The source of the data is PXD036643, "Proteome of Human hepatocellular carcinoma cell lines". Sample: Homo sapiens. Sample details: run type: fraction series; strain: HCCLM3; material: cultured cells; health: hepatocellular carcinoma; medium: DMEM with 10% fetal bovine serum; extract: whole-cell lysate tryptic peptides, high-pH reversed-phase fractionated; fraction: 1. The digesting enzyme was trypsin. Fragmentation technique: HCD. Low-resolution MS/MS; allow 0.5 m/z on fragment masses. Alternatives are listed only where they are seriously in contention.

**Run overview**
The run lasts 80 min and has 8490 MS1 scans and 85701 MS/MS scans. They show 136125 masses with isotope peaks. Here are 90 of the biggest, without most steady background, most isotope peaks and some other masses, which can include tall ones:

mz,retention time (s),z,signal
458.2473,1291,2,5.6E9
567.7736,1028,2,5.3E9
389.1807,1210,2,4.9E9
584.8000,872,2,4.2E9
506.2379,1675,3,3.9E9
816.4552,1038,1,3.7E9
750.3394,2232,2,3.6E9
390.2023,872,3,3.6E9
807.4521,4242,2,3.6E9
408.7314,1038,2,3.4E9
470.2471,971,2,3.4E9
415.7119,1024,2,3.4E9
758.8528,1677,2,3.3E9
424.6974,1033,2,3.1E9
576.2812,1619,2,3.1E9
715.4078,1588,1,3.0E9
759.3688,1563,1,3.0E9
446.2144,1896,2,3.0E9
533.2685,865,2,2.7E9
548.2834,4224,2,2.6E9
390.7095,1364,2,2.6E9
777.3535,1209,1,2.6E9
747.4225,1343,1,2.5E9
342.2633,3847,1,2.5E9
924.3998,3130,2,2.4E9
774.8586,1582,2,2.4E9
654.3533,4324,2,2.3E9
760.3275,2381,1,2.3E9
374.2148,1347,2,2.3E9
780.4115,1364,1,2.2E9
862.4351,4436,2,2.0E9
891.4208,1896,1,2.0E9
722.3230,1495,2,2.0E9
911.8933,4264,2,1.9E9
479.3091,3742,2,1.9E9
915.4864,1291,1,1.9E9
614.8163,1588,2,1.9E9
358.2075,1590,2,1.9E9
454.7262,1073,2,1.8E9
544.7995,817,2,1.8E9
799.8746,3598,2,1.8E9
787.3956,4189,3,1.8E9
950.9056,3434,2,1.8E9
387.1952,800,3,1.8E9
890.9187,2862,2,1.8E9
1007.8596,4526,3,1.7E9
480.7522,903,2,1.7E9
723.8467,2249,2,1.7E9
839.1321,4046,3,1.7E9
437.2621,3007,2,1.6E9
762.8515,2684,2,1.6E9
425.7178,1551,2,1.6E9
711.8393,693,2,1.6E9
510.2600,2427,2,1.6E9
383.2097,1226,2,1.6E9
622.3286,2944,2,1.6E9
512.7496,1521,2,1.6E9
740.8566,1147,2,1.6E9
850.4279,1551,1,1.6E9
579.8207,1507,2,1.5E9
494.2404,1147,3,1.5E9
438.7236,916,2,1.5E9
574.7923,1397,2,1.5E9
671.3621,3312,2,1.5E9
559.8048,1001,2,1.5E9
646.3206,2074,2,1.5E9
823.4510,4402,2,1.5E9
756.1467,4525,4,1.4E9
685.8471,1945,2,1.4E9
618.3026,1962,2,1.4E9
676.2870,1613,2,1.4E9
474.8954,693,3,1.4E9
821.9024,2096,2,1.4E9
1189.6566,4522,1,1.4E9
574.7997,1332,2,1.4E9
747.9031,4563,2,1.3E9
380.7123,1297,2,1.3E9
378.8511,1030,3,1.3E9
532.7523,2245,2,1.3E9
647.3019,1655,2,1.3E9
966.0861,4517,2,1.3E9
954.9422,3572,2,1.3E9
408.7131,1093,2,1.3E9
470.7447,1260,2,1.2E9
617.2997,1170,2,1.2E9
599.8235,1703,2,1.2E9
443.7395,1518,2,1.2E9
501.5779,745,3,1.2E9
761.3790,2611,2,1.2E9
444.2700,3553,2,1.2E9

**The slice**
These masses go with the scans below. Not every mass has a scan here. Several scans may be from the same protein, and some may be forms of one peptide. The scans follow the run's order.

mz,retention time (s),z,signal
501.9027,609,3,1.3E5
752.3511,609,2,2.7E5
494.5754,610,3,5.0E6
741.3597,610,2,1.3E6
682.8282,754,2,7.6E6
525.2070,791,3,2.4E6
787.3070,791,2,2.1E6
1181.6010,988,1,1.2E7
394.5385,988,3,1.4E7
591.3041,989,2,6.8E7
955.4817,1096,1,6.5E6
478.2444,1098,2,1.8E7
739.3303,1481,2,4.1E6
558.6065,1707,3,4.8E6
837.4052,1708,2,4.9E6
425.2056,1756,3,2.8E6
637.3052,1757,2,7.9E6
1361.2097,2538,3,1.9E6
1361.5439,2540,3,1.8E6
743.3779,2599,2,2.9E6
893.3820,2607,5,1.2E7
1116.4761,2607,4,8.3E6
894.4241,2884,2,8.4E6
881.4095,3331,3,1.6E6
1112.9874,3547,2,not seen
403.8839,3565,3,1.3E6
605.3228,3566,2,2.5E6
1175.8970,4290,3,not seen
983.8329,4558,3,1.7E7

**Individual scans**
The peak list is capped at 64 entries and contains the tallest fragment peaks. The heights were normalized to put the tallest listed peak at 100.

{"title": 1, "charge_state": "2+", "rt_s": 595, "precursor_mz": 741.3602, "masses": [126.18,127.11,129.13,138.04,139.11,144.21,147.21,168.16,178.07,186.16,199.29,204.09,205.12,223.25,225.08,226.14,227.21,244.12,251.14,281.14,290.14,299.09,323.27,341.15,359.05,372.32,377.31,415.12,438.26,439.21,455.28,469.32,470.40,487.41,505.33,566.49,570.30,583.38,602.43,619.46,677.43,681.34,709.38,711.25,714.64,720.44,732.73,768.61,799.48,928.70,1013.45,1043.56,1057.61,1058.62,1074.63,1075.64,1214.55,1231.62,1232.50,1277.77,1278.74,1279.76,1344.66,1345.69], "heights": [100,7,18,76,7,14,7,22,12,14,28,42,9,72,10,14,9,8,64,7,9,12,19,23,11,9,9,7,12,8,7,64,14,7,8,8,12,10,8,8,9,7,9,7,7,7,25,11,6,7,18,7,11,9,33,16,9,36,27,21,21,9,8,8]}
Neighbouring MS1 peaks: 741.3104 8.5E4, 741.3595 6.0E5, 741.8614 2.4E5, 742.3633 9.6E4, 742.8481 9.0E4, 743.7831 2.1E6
Ranking:
  HLSTC(+57.02)DGQNPPKK (95%)
Annotation: 129.13 = y1-H2O | 147.21 = y1 | 223.25 = a2 | 251.14 = b2 | 372.32 = y3 | 469.32 = y4 | 470.40 = y4 isotope | 566.49 = y5-NH3 | 583.38 = y5 | 711.25 = y6 | 768.61 = y7 | 1013.45 = b9 | 1043.56 = y9 | 1214.55 = y11-NH3 | 1231.62 = y11 | 1232.50 = y11 isotope | 1344.66 = y12 | 1345.69 = y12 isotope

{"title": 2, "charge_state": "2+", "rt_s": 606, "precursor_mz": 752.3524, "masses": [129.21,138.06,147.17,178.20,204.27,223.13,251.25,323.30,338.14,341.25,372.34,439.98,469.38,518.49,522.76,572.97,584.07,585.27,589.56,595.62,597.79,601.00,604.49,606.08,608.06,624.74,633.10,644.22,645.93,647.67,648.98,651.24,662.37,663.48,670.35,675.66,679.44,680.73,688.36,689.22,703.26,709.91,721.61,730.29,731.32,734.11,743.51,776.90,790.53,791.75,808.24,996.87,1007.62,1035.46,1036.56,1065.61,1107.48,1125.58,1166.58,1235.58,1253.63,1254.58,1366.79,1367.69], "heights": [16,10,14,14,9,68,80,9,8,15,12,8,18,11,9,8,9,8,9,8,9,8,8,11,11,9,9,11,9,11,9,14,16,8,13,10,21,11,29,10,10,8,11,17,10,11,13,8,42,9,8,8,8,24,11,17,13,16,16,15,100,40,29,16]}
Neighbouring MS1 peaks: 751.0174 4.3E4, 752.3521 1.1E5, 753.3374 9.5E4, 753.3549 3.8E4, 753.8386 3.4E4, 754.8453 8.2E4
Relative to scan 1, this peptide measures about 21.98 Da heavier. The peaks in common include scan 1's b2, y1, y3 and y4. Moved by the same mass: that scan's b9 to 1035.46, y9 to 1065.61, y11 to 1253.63, y12 to 1366.79.
Ranking:
  HLSTC(+57.02)DGQNPPKK, carrying a sodium ion in place of a proton (+21.982 Da) at an undetermined site (90%)
Annotation: 129.21 = y1-H2O | 147.17 = y1 | 223.13 = a2 | 251.25 = b2 | 338.14 = b3 | 372.34 = y3 | 469.38 = y4 | 518.49 = b9++ | 584.07 = y10++ | 679.44 = b12++ | 743.51 = prec-H2O++ | 1035.46 = b9 | 1036.56 = b9 isotope | 1065.61 = y9 | 1166.58 = y10 | 1235.58 = y11-H2O | 1253.63 = y11 | 1254.58 = y11 isotope | 1366.79 = y12 | 1367.69 = y12 isotope

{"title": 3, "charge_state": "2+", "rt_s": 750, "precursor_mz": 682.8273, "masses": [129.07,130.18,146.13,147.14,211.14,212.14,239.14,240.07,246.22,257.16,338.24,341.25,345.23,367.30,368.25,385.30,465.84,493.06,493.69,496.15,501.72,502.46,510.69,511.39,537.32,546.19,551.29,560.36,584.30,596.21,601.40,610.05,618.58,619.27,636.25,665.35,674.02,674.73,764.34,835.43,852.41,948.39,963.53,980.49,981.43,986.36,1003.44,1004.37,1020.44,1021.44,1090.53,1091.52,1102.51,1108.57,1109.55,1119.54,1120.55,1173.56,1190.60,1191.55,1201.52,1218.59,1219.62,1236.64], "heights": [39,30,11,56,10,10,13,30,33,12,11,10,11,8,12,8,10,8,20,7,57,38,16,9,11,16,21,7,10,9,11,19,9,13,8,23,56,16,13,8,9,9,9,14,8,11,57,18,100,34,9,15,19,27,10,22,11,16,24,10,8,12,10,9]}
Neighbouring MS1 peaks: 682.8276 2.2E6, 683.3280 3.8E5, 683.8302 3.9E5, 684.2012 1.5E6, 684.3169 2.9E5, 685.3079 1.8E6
Ranking:
  QQQQQQNDVVK, carrying a sodium ion in place of a proton (+21.982 Da) at an undetermined site (90%)
Annotation: 129.07 = y1-H2O | 147.14 = y1 | 239.14 = b2-H2O | 240.07 = b2-NH3 | 246.22 = y2 | 257.16 = b2 | 345.23 = y3 | 367.30 = b3-H2O | 368.25 = b3-NH3 | 385.30 = b3 | 496.15 = b4-NH3 | 596.21 = y5 | 674.02 = prec-H2O++ | 835.43 = y7-NH3 | 852.41 = y7 | 963.53 = y8-NH3 | 980.49 = y8 | 981.43 = y8 isotope | 1003.44 = b8-NH3 | 1004.37 = b8-NH3 isotope | 1020.44 = b8 | 1021.44 = b8 isotope | 1090.53 = y9-H2O | 1091.52 = y9-NH3 or a9 | 1102.51 = b9-NH3 | 1108.57 = y9 | 1109.55 = y9 isotope | 1119.54 = b9 | 1120.55 = b9 isotope | 1190.60 = a10 | 1201.52 = b10-NH3 | 1218.59 = b10 | 1236.64 = y10

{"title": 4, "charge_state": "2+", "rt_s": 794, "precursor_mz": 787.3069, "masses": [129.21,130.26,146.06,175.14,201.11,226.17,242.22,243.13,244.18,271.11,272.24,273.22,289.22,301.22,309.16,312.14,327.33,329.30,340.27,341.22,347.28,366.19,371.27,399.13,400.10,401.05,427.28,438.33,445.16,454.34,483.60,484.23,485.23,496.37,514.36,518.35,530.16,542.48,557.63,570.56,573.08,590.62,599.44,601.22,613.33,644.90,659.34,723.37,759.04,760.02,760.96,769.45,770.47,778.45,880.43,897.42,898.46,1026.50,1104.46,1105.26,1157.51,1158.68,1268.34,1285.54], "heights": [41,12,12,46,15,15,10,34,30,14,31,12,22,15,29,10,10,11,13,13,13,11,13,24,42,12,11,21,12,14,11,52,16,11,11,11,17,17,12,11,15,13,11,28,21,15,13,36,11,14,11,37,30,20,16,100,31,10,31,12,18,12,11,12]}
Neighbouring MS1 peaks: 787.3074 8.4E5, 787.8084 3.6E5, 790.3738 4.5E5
Ranking:
  QC(+57.02)QMEPNSDGHDR (99%)
Annotation: 175.14 = y1 | 271.11 = b2-H2O | 272.24 = b2-NH3 or y2-H2O | 289.22 = b2 | 399.13 = b3-H2O | 400.10 = b3-NH3 | 401.05 = b3-NH3 isotope | 427.28 = y3 | 484.23 = y4 | 485.23 = y4 isotope | 530.16 = b4-H2O | 659.34 = b5-H2O | 723.37 = y12++ | 778.45 = prec-H2O++ | 880.43 = y8-NH3 | 897.42 = y8 | 898.46 = y8 isotope | 1026.50 = y9 | 1157.51 = y10 | 1158.68 = y10 isotope | 1285.54 = y11

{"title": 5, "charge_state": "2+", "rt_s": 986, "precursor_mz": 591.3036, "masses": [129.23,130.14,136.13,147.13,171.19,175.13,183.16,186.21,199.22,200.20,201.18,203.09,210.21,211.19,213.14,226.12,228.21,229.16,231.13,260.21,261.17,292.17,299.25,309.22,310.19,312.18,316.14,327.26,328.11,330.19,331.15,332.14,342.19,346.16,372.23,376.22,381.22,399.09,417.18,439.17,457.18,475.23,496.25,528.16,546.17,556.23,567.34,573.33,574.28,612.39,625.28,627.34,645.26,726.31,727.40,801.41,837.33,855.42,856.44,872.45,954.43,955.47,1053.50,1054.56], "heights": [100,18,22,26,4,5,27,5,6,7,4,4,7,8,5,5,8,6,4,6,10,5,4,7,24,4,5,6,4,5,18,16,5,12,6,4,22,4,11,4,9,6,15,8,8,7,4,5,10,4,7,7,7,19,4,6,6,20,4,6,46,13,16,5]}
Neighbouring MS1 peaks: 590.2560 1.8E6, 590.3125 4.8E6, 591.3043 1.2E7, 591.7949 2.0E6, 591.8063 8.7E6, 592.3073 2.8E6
Ranking:
  KVVETEDAYK (99%)
Annotation: 129.23 = y1-H2O | 136.13 = immonium Y | 147.13 = y1 | 200.20 = a2 | 210.21 = b2-H2O | 211.19 = b2-NH3 | 228.21 = b2 | 292.17 = y2-H2O | 299.25 = a3 | 309.22 = b3-H2O | 310.19 = y2 or b3-NH3 | 327.26 = b3 | 381.22 = y3 | 439.17 = b4-NH3 | 496.25 = y4 | 625.28 = y5 | 726.31 = y6 | 727.40 = y6 isotope | 801.41 = b7 | 837.33 = y7-H2O | 855.42 = y7 | 856.44 = y7 isotope | 872.45 = b8 | 954.43 = y8 | 955.47 = y8 isotope | 1053.50 = y9 | 1054.56 = y9 isotope

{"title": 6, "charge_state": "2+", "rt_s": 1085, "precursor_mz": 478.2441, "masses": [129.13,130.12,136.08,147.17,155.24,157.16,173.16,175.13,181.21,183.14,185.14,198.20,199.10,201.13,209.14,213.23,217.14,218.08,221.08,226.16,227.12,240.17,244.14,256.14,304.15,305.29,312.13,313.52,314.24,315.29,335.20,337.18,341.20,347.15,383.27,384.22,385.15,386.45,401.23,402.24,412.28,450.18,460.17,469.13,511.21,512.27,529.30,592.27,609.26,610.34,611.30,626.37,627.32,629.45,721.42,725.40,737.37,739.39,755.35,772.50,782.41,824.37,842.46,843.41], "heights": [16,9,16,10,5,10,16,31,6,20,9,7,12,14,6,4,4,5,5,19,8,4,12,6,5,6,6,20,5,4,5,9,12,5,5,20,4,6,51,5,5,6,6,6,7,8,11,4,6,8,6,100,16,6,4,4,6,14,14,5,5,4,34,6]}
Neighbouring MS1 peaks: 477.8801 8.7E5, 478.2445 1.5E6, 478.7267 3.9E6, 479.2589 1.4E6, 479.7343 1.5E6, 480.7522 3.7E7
Ranking:
  LSEPQPER (99%)
Annotation: 157.16 = y1-H2O | 173.16 = a2 | 175.13 = y1 | 183.14 = b2-H2O | 201.13 = b2 | 304.15 = y2 | 312.13 = b3-H2O | 383.27 = y3-H2O | 384.22 = y3-NH3 | 385.15 = y3-NH3 isotope | 401.23 = y3 | 402.24 = y3 isotope | 511.21 = y4-H2O | 512.27 = y4-NH3 | 529.30 = y4 | 626.37 = y5 | 627.32 = y5 isotope | 737.37 = y6-H2O | 755.35 = y6 | 824.37 = y7-H2O | 842.46 = y7 | 843.41 = y7 isotope

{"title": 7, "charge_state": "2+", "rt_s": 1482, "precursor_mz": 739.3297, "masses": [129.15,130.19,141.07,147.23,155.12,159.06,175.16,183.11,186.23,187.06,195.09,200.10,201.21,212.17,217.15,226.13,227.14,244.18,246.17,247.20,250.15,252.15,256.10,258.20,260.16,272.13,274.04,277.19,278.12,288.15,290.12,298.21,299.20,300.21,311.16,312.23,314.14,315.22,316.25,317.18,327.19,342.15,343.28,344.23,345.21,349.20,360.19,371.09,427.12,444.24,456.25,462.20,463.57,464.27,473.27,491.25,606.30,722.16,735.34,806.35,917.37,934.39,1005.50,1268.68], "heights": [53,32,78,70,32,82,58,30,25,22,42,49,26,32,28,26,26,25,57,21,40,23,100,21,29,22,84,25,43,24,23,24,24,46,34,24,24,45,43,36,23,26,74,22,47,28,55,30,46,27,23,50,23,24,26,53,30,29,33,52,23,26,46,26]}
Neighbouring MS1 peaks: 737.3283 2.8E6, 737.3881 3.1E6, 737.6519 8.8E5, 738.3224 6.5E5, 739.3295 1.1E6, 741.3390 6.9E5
Ranking:
  GTDAQAQAEDMNVK (99%)
Annotation: 129.15 = y1-H2O | 141.07 = b2-H2O | 147.23 = y1 | 159.06 = b2 | 246.17 = y2 | 256.10 = b3-H2O | 274.04 = b3 | 327.19 = b4-H2O | 342.15 = y3-H2O | 345.21 = b4 | 360.19 = y3 | 456.25 = b5-NH3 | 473.27 = b5 or y4-H2O | 491.25 = y4 | 606.30 = y5 | 735.34 = y6 | 806.35 = y7 | 917.37 = y8-NH3 | 934.39 = y8 | 1005.50 = y9

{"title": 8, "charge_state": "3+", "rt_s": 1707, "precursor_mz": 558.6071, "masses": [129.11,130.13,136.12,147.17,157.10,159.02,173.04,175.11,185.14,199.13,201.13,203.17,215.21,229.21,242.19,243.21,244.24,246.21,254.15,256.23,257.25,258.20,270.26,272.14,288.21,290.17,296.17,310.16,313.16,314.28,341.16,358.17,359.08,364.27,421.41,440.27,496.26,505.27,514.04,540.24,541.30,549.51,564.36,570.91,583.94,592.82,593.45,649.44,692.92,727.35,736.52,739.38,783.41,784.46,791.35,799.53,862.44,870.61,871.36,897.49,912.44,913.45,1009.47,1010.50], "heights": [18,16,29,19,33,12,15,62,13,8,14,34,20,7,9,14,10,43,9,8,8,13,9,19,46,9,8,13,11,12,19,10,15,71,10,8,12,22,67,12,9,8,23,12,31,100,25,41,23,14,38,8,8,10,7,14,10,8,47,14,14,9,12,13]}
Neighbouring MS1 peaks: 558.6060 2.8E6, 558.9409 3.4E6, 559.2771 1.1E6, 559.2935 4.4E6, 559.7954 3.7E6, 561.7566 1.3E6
Ranking:
  SDSSLGTPSDGRPELR (99%)
Annotation: 157.10 = y1-H2O | 175.11 = y1 | 185.14 = b2-H2O | 203.17 = b2 | 270.26 = y2-H2O | 272.14 = b3-H2O | 288.21 = y2 | 290.17 = b3 | 359.08 = b4-H2O | 364.27 = b8-H2O++ or y6++ | 496.26 = y4-H2O | 514.04 = y9++ | 564.36 = y10++ | 592.82 = y11++ | 649.44 = y12++ | 692.92 = y13++ | 727.35 = y6 | 736.52 = y14++

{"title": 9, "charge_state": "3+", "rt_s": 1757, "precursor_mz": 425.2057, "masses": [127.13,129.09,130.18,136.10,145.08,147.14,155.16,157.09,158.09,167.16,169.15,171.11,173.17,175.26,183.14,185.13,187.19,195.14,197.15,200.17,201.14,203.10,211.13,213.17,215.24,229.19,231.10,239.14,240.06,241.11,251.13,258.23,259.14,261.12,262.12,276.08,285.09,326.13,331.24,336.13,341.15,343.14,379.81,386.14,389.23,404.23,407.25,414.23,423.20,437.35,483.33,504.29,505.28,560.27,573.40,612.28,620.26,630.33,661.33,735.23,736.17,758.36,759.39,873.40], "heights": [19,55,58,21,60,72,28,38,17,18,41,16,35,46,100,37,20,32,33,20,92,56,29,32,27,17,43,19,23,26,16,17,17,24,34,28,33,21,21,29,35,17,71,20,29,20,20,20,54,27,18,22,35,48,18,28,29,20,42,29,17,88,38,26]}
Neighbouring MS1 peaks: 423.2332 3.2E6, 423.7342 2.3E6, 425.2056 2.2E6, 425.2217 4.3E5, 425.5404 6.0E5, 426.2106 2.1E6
Ranking:
  ATEVDPTHFEK (99%)
Annotation: 129.09 = y1-H2O | 145.08 = a2 | 147.14 = y1 | 155.16 = b2-H2O | 173.17 = b2 | 276.08 = y2 | 331.24 = y5++ | 379.81 = y6++ | 423.20 = y3 | 437.35 = y7++ | 560.27 = y4 | 661.33 = y5 | 758.36 = y6 | 759.39 = y6 isotope | 873.40 = y7

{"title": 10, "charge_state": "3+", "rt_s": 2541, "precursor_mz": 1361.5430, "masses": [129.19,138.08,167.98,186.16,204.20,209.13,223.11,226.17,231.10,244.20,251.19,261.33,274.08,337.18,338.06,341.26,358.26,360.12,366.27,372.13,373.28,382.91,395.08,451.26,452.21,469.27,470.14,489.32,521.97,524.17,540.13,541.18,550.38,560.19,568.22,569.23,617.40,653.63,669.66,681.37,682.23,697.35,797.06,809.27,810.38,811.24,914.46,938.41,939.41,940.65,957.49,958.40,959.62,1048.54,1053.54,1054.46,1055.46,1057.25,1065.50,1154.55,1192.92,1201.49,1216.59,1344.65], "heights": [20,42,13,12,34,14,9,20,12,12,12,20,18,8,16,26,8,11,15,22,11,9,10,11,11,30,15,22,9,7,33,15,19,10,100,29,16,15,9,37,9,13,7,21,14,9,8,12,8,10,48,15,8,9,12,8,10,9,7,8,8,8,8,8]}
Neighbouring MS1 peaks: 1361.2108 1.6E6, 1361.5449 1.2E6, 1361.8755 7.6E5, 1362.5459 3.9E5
Ranking:
  DDEAHLQEDQGEEEC(+57.02)FHDC(+57.02)SASFEEEPGADKVENK picked at isotope +2 (90%)
Annotation: 129.19 = y1-H2O | 231.10 = b2 | 244.20 = y2-NH3 | 261.33 = y2 | 341.26 = b6++ | 360.12 = b3 | 489.32 = y4 | 568.22 = b5 | 569.23 = b5 isotope | 617.40 = y5 | 681.37 = b6 | 682.23 = b6 isotope | 809.27 = b7 | 938.41 = b8 | 939.41 = b8 isotope | 957.49 = y9 | 958.40 = y9 isotope | 1048.54 = y27+++ | 1053.54 = b9 | 1054.46 = b9 isotope | 1216.59 = b20++ | 1344.65 = y12

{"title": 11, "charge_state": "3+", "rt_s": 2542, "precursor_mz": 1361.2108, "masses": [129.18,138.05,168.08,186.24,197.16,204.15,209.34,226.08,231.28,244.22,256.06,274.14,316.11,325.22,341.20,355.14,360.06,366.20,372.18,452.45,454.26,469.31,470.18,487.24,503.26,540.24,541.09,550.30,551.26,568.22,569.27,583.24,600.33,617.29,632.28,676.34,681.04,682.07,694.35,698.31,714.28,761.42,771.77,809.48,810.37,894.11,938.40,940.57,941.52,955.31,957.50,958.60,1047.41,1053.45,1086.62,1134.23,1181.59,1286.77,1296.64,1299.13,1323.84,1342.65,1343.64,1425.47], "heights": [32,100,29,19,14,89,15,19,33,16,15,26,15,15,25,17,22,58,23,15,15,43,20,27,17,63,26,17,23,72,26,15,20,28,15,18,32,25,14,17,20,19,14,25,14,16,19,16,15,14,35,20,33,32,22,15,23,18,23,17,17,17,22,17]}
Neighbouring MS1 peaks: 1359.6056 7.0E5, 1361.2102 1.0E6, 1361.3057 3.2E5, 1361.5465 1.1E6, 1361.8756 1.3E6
Ranking:
  DDEAHLQEDQGEEEC(+57.02)FHDC(+57.02)SASFEEEPGADKVENK picked at isotope +1 (90%)
Annotation: 129.18 = y1-H2O | 231.28 = b2 | 244.22 = y2-NH3 | 341.20 = b6++ | 360.06 = b3 | 372.18 = y3-H2O | 540.24 = a5 | 550.30 = b5-H2O | 568.22 = b5 | 569.27 = b5 isotope | 600.33 = y5-NH3 | 617.29 = y5 | 681.04 = b6 | 809.48 = b7 | 810.37 = b7 isotope | 938.40 = b8 | 957.50 = y9 | 958.60 = y9 isotope | 1053.45 = b9 | 1086.62 = y10 | 1181.59 = b10

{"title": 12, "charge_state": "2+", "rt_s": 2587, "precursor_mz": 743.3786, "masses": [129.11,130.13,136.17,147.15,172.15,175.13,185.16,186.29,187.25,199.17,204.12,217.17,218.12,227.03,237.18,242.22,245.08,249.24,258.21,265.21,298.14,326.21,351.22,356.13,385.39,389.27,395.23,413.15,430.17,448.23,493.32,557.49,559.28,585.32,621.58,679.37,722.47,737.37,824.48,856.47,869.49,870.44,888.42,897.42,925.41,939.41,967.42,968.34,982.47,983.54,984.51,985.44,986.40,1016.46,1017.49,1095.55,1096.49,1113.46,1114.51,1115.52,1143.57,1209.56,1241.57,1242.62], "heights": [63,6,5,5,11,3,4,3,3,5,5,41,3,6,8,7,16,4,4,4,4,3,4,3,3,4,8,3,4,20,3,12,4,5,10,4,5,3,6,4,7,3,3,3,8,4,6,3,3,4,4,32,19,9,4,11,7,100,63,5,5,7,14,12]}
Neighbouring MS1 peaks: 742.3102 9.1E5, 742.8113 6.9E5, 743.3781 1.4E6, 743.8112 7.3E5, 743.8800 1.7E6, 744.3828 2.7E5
Ranking:
  MIKPFFHSLSEK plus a sodium ion in place of a proton (+21.982 Da), site not determined (90%)
Annotation: 129.11 = y1-H2O | 147.15 = y1 | 217.17 = a2 | 227.03 = b2-H2O | 245.08 = b2 | 298.14 = y2 | 356.13 = b3-NH3 | 557.49 = y9++ | 585.32 = y5 | 621.58 = y10++ | 869.49 = y7 | 870.44 = y7 isotope | 1016.46 = y8 | 1017.49 = y8 isotope | 1095.55 = y9-H2O | 1113.46 = y9 | 1114.51 = y9 isotope | 1241.57 = y10 | 1242.62 = y10 isotope

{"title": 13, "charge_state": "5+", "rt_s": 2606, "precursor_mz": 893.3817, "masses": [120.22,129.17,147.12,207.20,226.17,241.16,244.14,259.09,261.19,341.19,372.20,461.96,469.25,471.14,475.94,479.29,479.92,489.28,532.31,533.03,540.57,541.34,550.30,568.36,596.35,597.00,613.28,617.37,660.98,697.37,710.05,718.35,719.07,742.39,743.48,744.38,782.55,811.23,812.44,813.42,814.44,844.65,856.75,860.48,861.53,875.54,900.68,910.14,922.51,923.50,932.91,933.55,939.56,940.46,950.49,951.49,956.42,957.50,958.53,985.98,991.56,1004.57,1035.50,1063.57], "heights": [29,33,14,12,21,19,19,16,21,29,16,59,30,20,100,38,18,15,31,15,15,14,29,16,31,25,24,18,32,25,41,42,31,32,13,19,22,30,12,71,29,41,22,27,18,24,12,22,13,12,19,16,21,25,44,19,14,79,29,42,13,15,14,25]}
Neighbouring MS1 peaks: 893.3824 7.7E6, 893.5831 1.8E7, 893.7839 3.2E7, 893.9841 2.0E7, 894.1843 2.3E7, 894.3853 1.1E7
Ranking:
  LLRDDEAHLQEDQGEEEC(+57.02)FHDC(+57.02)SASFEEEPGADKVENK (99%)
Annotation: 120.22 = immonium F | 129.17 = y1-H2O | 147.12 = y1 | 244.14 = y2-NH3 | 261.19 = y2 | 475.94 = b8++ | 479.29 = y9++ | 489.28 = y4 | 532.31 = b9++ | 596.35 = b10++ or b5-NH3 | 613.28 = b5 | 617.37 = y5 | 660.98 = b11++ | 718.35 = b12++ | 742.39 = b6 | 743.48 = b6 isotope | 782.55 = b13++ | 811.23 = b14++ | 813.42 = b7 | 814.44 = b7 isotope | 860.48 = y8 | 861.53 = y8 isotope | 875.54 = b15++ | 922.51 = a8 | 950.49 = b8 | 951.49 = b8 isotope | 957.50 = y9 | 958.53 = y9 isotope | 1004.57 = b17++ | 1063.57 = b9

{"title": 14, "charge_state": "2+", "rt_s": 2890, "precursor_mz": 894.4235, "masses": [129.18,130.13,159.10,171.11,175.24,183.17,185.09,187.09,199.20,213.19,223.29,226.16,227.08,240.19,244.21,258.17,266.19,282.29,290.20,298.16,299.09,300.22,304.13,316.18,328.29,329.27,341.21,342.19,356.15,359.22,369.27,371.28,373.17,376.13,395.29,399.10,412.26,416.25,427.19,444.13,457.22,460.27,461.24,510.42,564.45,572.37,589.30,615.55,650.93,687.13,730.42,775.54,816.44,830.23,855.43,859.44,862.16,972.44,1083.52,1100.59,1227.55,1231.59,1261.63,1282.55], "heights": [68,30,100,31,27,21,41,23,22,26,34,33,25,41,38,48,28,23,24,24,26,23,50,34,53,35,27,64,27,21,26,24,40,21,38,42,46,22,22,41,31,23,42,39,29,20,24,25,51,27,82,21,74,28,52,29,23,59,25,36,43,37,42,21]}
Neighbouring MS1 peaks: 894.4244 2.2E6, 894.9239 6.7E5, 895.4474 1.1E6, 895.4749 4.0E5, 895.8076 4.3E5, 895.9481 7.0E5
Ranking:
  KVTN(+0.98)GSVEPQGEWEGAV (80%)
  something else (20%)
Annotation: 159.10 = immonium W | 171.11 = y2-H2O | 416.25 = a4 | 427.19 = b4-NH3 | 444.13 = b4 | 687.13 = b7 | 816.44 = b8 | 972.44 = y9 | 1083.52 = y10-H2O | 1227.55 = b12

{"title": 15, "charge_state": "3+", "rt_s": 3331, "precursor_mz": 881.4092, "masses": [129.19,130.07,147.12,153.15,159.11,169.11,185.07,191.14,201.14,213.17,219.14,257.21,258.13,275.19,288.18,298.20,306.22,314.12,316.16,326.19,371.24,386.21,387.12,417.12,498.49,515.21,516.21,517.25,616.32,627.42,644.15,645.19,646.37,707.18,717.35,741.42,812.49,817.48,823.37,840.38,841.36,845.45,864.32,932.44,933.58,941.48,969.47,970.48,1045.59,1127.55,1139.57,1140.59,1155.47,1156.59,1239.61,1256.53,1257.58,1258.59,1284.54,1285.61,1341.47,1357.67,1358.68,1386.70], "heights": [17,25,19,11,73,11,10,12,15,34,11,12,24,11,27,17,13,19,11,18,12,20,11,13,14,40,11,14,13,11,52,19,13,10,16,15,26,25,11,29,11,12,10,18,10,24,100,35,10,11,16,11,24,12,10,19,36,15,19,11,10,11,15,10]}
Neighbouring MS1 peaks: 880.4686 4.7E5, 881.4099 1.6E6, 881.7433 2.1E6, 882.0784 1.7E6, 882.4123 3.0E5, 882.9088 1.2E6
Ranking:
  RDQDEPVEWETPDLSQAEIEQK (99%)
Annotation: 130.07 = y1-NH3 | 147.12 = y1 | 159.11 = immonium W | 258.13 = y2-NH3 or b4++ | 275.19 = y2 | 371.24 = b6++ | 386.21 = y3-H2O | 515.21 = b4 | 516.21 = b4 isotope | 517.25 = y4 | 644.15 = b5 | 645.19 = b5 isotope | 646.37 = y5 | 717.35 = y6 | 823.37 = b7-NH3 | 840.38 = b7 | 841.36 = b7 isotope | 845.45 = y7 | 932.44 = y8 | 933.58 = y8 isotope | 969.47 = b8 | 970.48 = b8 isotope | 1045.59 = y9 | 1155.47 = b9 | 1156.59 = b9 isotope | 1239.61 = b21-H2O++ or y11-H2O | 1256.53 = a10 | 1257.58 = y11 | 1258.59 = y11 isotope | 1284.54 = b10 | 1285.61 = b10 isotope | 1358.68 = y12

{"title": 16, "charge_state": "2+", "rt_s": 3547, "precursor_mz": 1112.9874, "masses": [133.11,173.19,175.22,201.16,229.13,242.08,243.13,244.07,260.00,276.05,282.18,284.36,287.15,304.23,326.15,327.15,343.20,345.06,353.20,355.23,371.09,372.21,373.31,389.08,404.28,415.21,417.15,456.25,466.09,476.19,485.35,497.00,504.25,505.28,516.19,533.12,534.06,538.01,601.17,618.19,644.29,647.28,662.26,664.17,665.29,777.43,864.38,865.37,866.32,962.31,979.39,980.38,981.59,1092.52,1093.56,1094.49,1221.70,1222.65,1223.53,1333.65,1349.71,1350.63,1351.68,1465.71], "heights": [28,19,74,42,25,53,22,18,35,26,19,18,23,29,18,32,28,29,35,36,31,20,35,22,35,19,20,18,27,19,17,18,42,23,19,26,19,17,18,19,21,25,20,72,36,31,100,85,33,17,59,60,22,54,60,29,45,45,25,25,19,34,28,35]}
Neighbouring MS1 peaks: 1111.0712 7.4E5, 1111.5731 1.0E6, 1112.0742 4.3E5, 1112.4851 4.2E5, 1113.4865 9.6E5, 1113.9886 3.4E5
Ranking:
  VEN(+0.98)GSLC(+57.02)DQEIDSIC(+57.02)SIER (55%)
  VENGSLC(+57.02)DQ(+0.98)EIDSIC(+57.02)SIER (35%)
The fragments leave the site open.
Annotation (top candidate): 175.22 = y1 | 201.16 = a2 | 229.13 = b2 | 287.15 = y2-NH3 | 304.23 = y2 | 326.15 = b3-H2O | 327.15 = b3-NH3 | 417.15 = y3 | 504.25 = y4 | 601.17 = b6 | 647.28 = y5-NH3 | 664.17 = y5 | 665.29 = y5 isotope | 777.43 = y6 | 864.38 = y7 | 962.31 = y8-NH3 | 979.39 = y8 | 1092.52 = y9 | 1221.70 = y10 | 1349.71 = y11

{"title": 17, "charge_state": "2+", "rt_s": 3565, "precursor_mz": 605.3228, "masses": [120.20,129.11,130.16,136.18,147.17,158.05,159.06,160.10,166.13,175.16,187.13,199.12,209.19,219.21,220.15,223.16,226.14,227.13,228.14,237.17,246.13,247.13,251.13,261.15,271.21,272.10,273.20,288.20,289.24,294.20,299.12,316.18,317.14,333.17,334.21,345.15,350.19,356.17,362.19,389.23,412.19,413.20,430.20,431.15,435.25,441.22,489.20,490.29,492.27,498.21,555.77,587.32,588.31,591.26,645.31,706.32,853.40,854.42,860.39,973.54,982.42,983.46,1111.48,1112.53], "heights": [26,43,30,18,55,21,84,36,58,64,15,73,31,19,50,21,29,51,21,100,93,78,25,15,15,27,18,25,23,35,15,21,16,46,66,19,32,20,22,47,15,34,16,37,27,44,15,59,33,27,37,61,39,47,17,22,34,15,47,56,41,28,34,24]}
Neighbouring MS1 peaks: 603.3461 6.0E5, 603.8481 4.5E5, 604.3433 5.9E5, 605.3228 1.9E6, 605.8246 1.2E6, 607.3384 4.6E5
Ranking:
  VHLNTFGFFK (99%)
Annotation: 120.20 = immonium F | 129.11 = y1-H2O | 147.17 = y1 | 209.19 = a2 | 219.21 = b2-H2O | 237.17 = b2 | 294.20 = y2 | 350.19 = b3 | 441.22 = y3 | 498.21 = y4 | 555.77 = y9++ | 645.31 = y5 | 860.39 = y7 | 973.54 = y8

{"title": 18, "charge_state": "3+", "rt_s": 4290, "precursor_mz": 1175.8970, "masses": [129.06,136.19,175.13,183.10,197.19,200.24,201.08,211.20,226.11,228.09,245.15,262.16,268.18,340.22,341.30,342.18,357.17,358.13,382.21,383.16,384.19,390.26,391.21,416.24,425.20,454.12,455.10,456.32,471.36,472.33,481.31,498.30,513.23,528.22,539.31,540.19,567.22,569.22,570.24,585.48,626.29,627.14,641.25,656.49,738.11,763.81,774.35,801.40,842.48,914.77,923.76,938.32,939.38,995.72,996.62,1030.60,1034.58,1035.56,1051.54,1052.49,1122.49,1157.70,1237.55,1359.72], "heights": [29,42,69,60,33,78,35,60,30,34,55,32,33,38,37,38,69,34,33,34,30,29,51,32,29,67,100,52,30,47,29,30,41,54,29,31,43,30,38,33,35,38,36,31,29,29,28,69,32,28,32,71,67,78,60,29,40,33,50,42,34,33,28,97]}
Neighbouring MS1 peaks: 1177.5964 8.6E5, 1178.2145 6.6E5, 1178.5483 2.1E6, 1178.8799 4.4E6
Ranking:
  QVEDLLTAAC(+57.02)SSIFPGAGTNQELALHC(+57.02)LHESR picked at isotope +1 (85%)
  something else (15%)
Annotation: 175.13 = y1 | 200.24 = a2 | 228.09 = b2 | 262.16 = y2 | 357.17 = b3 | 391.21 = y3 | 471.36 = b9++ | 472.33 = b4 | 528.22 = y4 | 641.25 = y5 | 801.40 = y6 | 938.32 = y7 | 995.72 = y18++ | 1051.54 = y8 | 1052.49 = y8 isotope | 1122.49 = y9 | 1237.55 = b24++

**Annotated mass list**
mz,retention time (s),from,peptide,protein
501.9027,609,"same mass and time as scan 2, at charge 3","HLSTC(+57.02)DGQNPPKK, carrying a sodium ion in place of a proton (+21.982 Da) at an undetermined site",NKRF
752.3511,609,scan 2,"HLSTC(+57.02)DGQNPPKK plus a sodium ion in place of a proton (+21.982 Da), site not determined",NKRF
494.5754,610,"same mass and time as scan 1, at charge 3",HLSTC(+57.02)DGQNPPKK,NKRF
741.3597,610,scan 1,HLSTC(+57.02)DGQNPPKK,NKRF
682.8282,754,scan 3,QQQQQQNDVVK with a sodium ion in place of a proton (+21.982 Da); the site is not settled,RAB35
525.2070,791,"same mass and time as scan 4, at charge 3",QC(+57.02)QMEPNSDGHDR,TRMT10A
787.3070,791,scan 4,QC(+57.02)QMEPNSDGHDR,TRMT10A
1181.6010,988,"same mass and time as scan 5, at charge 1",KVVETEDAYK,RAB35
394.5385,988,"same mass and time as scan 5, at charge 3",KVVETEDAYK,RAB35
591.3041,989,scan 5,KVVETEDAYK,RAB35
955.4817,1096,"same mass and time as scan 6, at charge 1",LSEPQPER,SRRT
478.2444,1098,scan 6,LSEPQPER,SRRT
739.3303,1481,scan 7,GTDAQAQAEDMNVK,MIDEAS
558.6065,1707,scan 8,SDSSLGTPSDGRPELR,TRIP10
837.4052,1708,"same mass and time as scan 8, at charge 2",SDSSLGTPSDGRPELR,TRIP10
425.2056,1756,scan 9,ATEVDPTHFEK,JAK1
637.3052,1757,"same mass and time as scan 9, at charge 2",ATEVDPTHFEK,JAK1
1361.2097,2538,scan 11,DDEAHLQEDQGEEEC(+57.02)FHDC(+57.02)SASFEEEPGADKVENK picked at isotope +1,TTC1
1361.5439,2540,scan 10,DDEAHLQEDQGEEEC(+57.02)FHDC(+57.02)SASFEEEPGADKVENK picked at isotope +2,TTC1
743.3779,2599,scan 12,"MIKPFFHSLSEK, carrying a sodium ion in place of a proton (+21.982 Da) at an undetermined site",TXN
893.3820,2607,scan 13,LLRDDEAHLQEDQGEEEC(+57.02)FHDC(+57.02)SASFEEEPGADKVENK,TTC1
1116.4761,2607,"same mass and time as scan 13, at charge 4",LLRDDEAHLQEDQGEEEC(+57.02)FHDC(+57.02)SASFEEEPGADKVENK,TTC1
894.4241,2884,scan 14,KVTN(+0.98)GSVEPQGEWEGAV (uncertain),"GPR107, if the peptide is right"
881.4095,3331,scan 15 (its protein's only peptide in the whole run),RDQDEPVEWETPDLSQAEIEQK,RASSF1 (rests on one peptide)
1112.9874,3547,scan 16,VEN(+0.98)GSLC(+57.02)DQEIDSIC(+57.02)SIER (site uncertain),PTEN
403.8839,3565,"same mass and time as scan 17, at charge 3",VHLNTFGFFK,GPR107
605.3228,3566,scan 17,VHLNTFGFFK,GPR107
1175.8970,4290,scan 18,QVEDLLTAAC(+57.02)SSIFPGAGTNQELALHC(+57.02)LHESR picked at isotope +1,MIDEAS
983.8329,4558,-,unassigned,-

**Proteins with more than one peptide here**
- Scans 3 and 5: 2 peptides of Ras-related protein Rab-35 (RAB35, Q15286). These scans cover residues 128-137 and 179-189 of its 201 residues.
- Scans 7 and 18: 2 peptides of Mitotic deacetylase-associated SANT domain protein (MIDEAS, Q6PJG2). These scans cover residues 577-590 and 768-799 of its 1045 residues.
- Scans 10, 11 and 13: 2 peptides of Tetratricopeptide repeat protein 1 (TTC1, Q99614). These scans cover residues 45-82 of its 292 residues.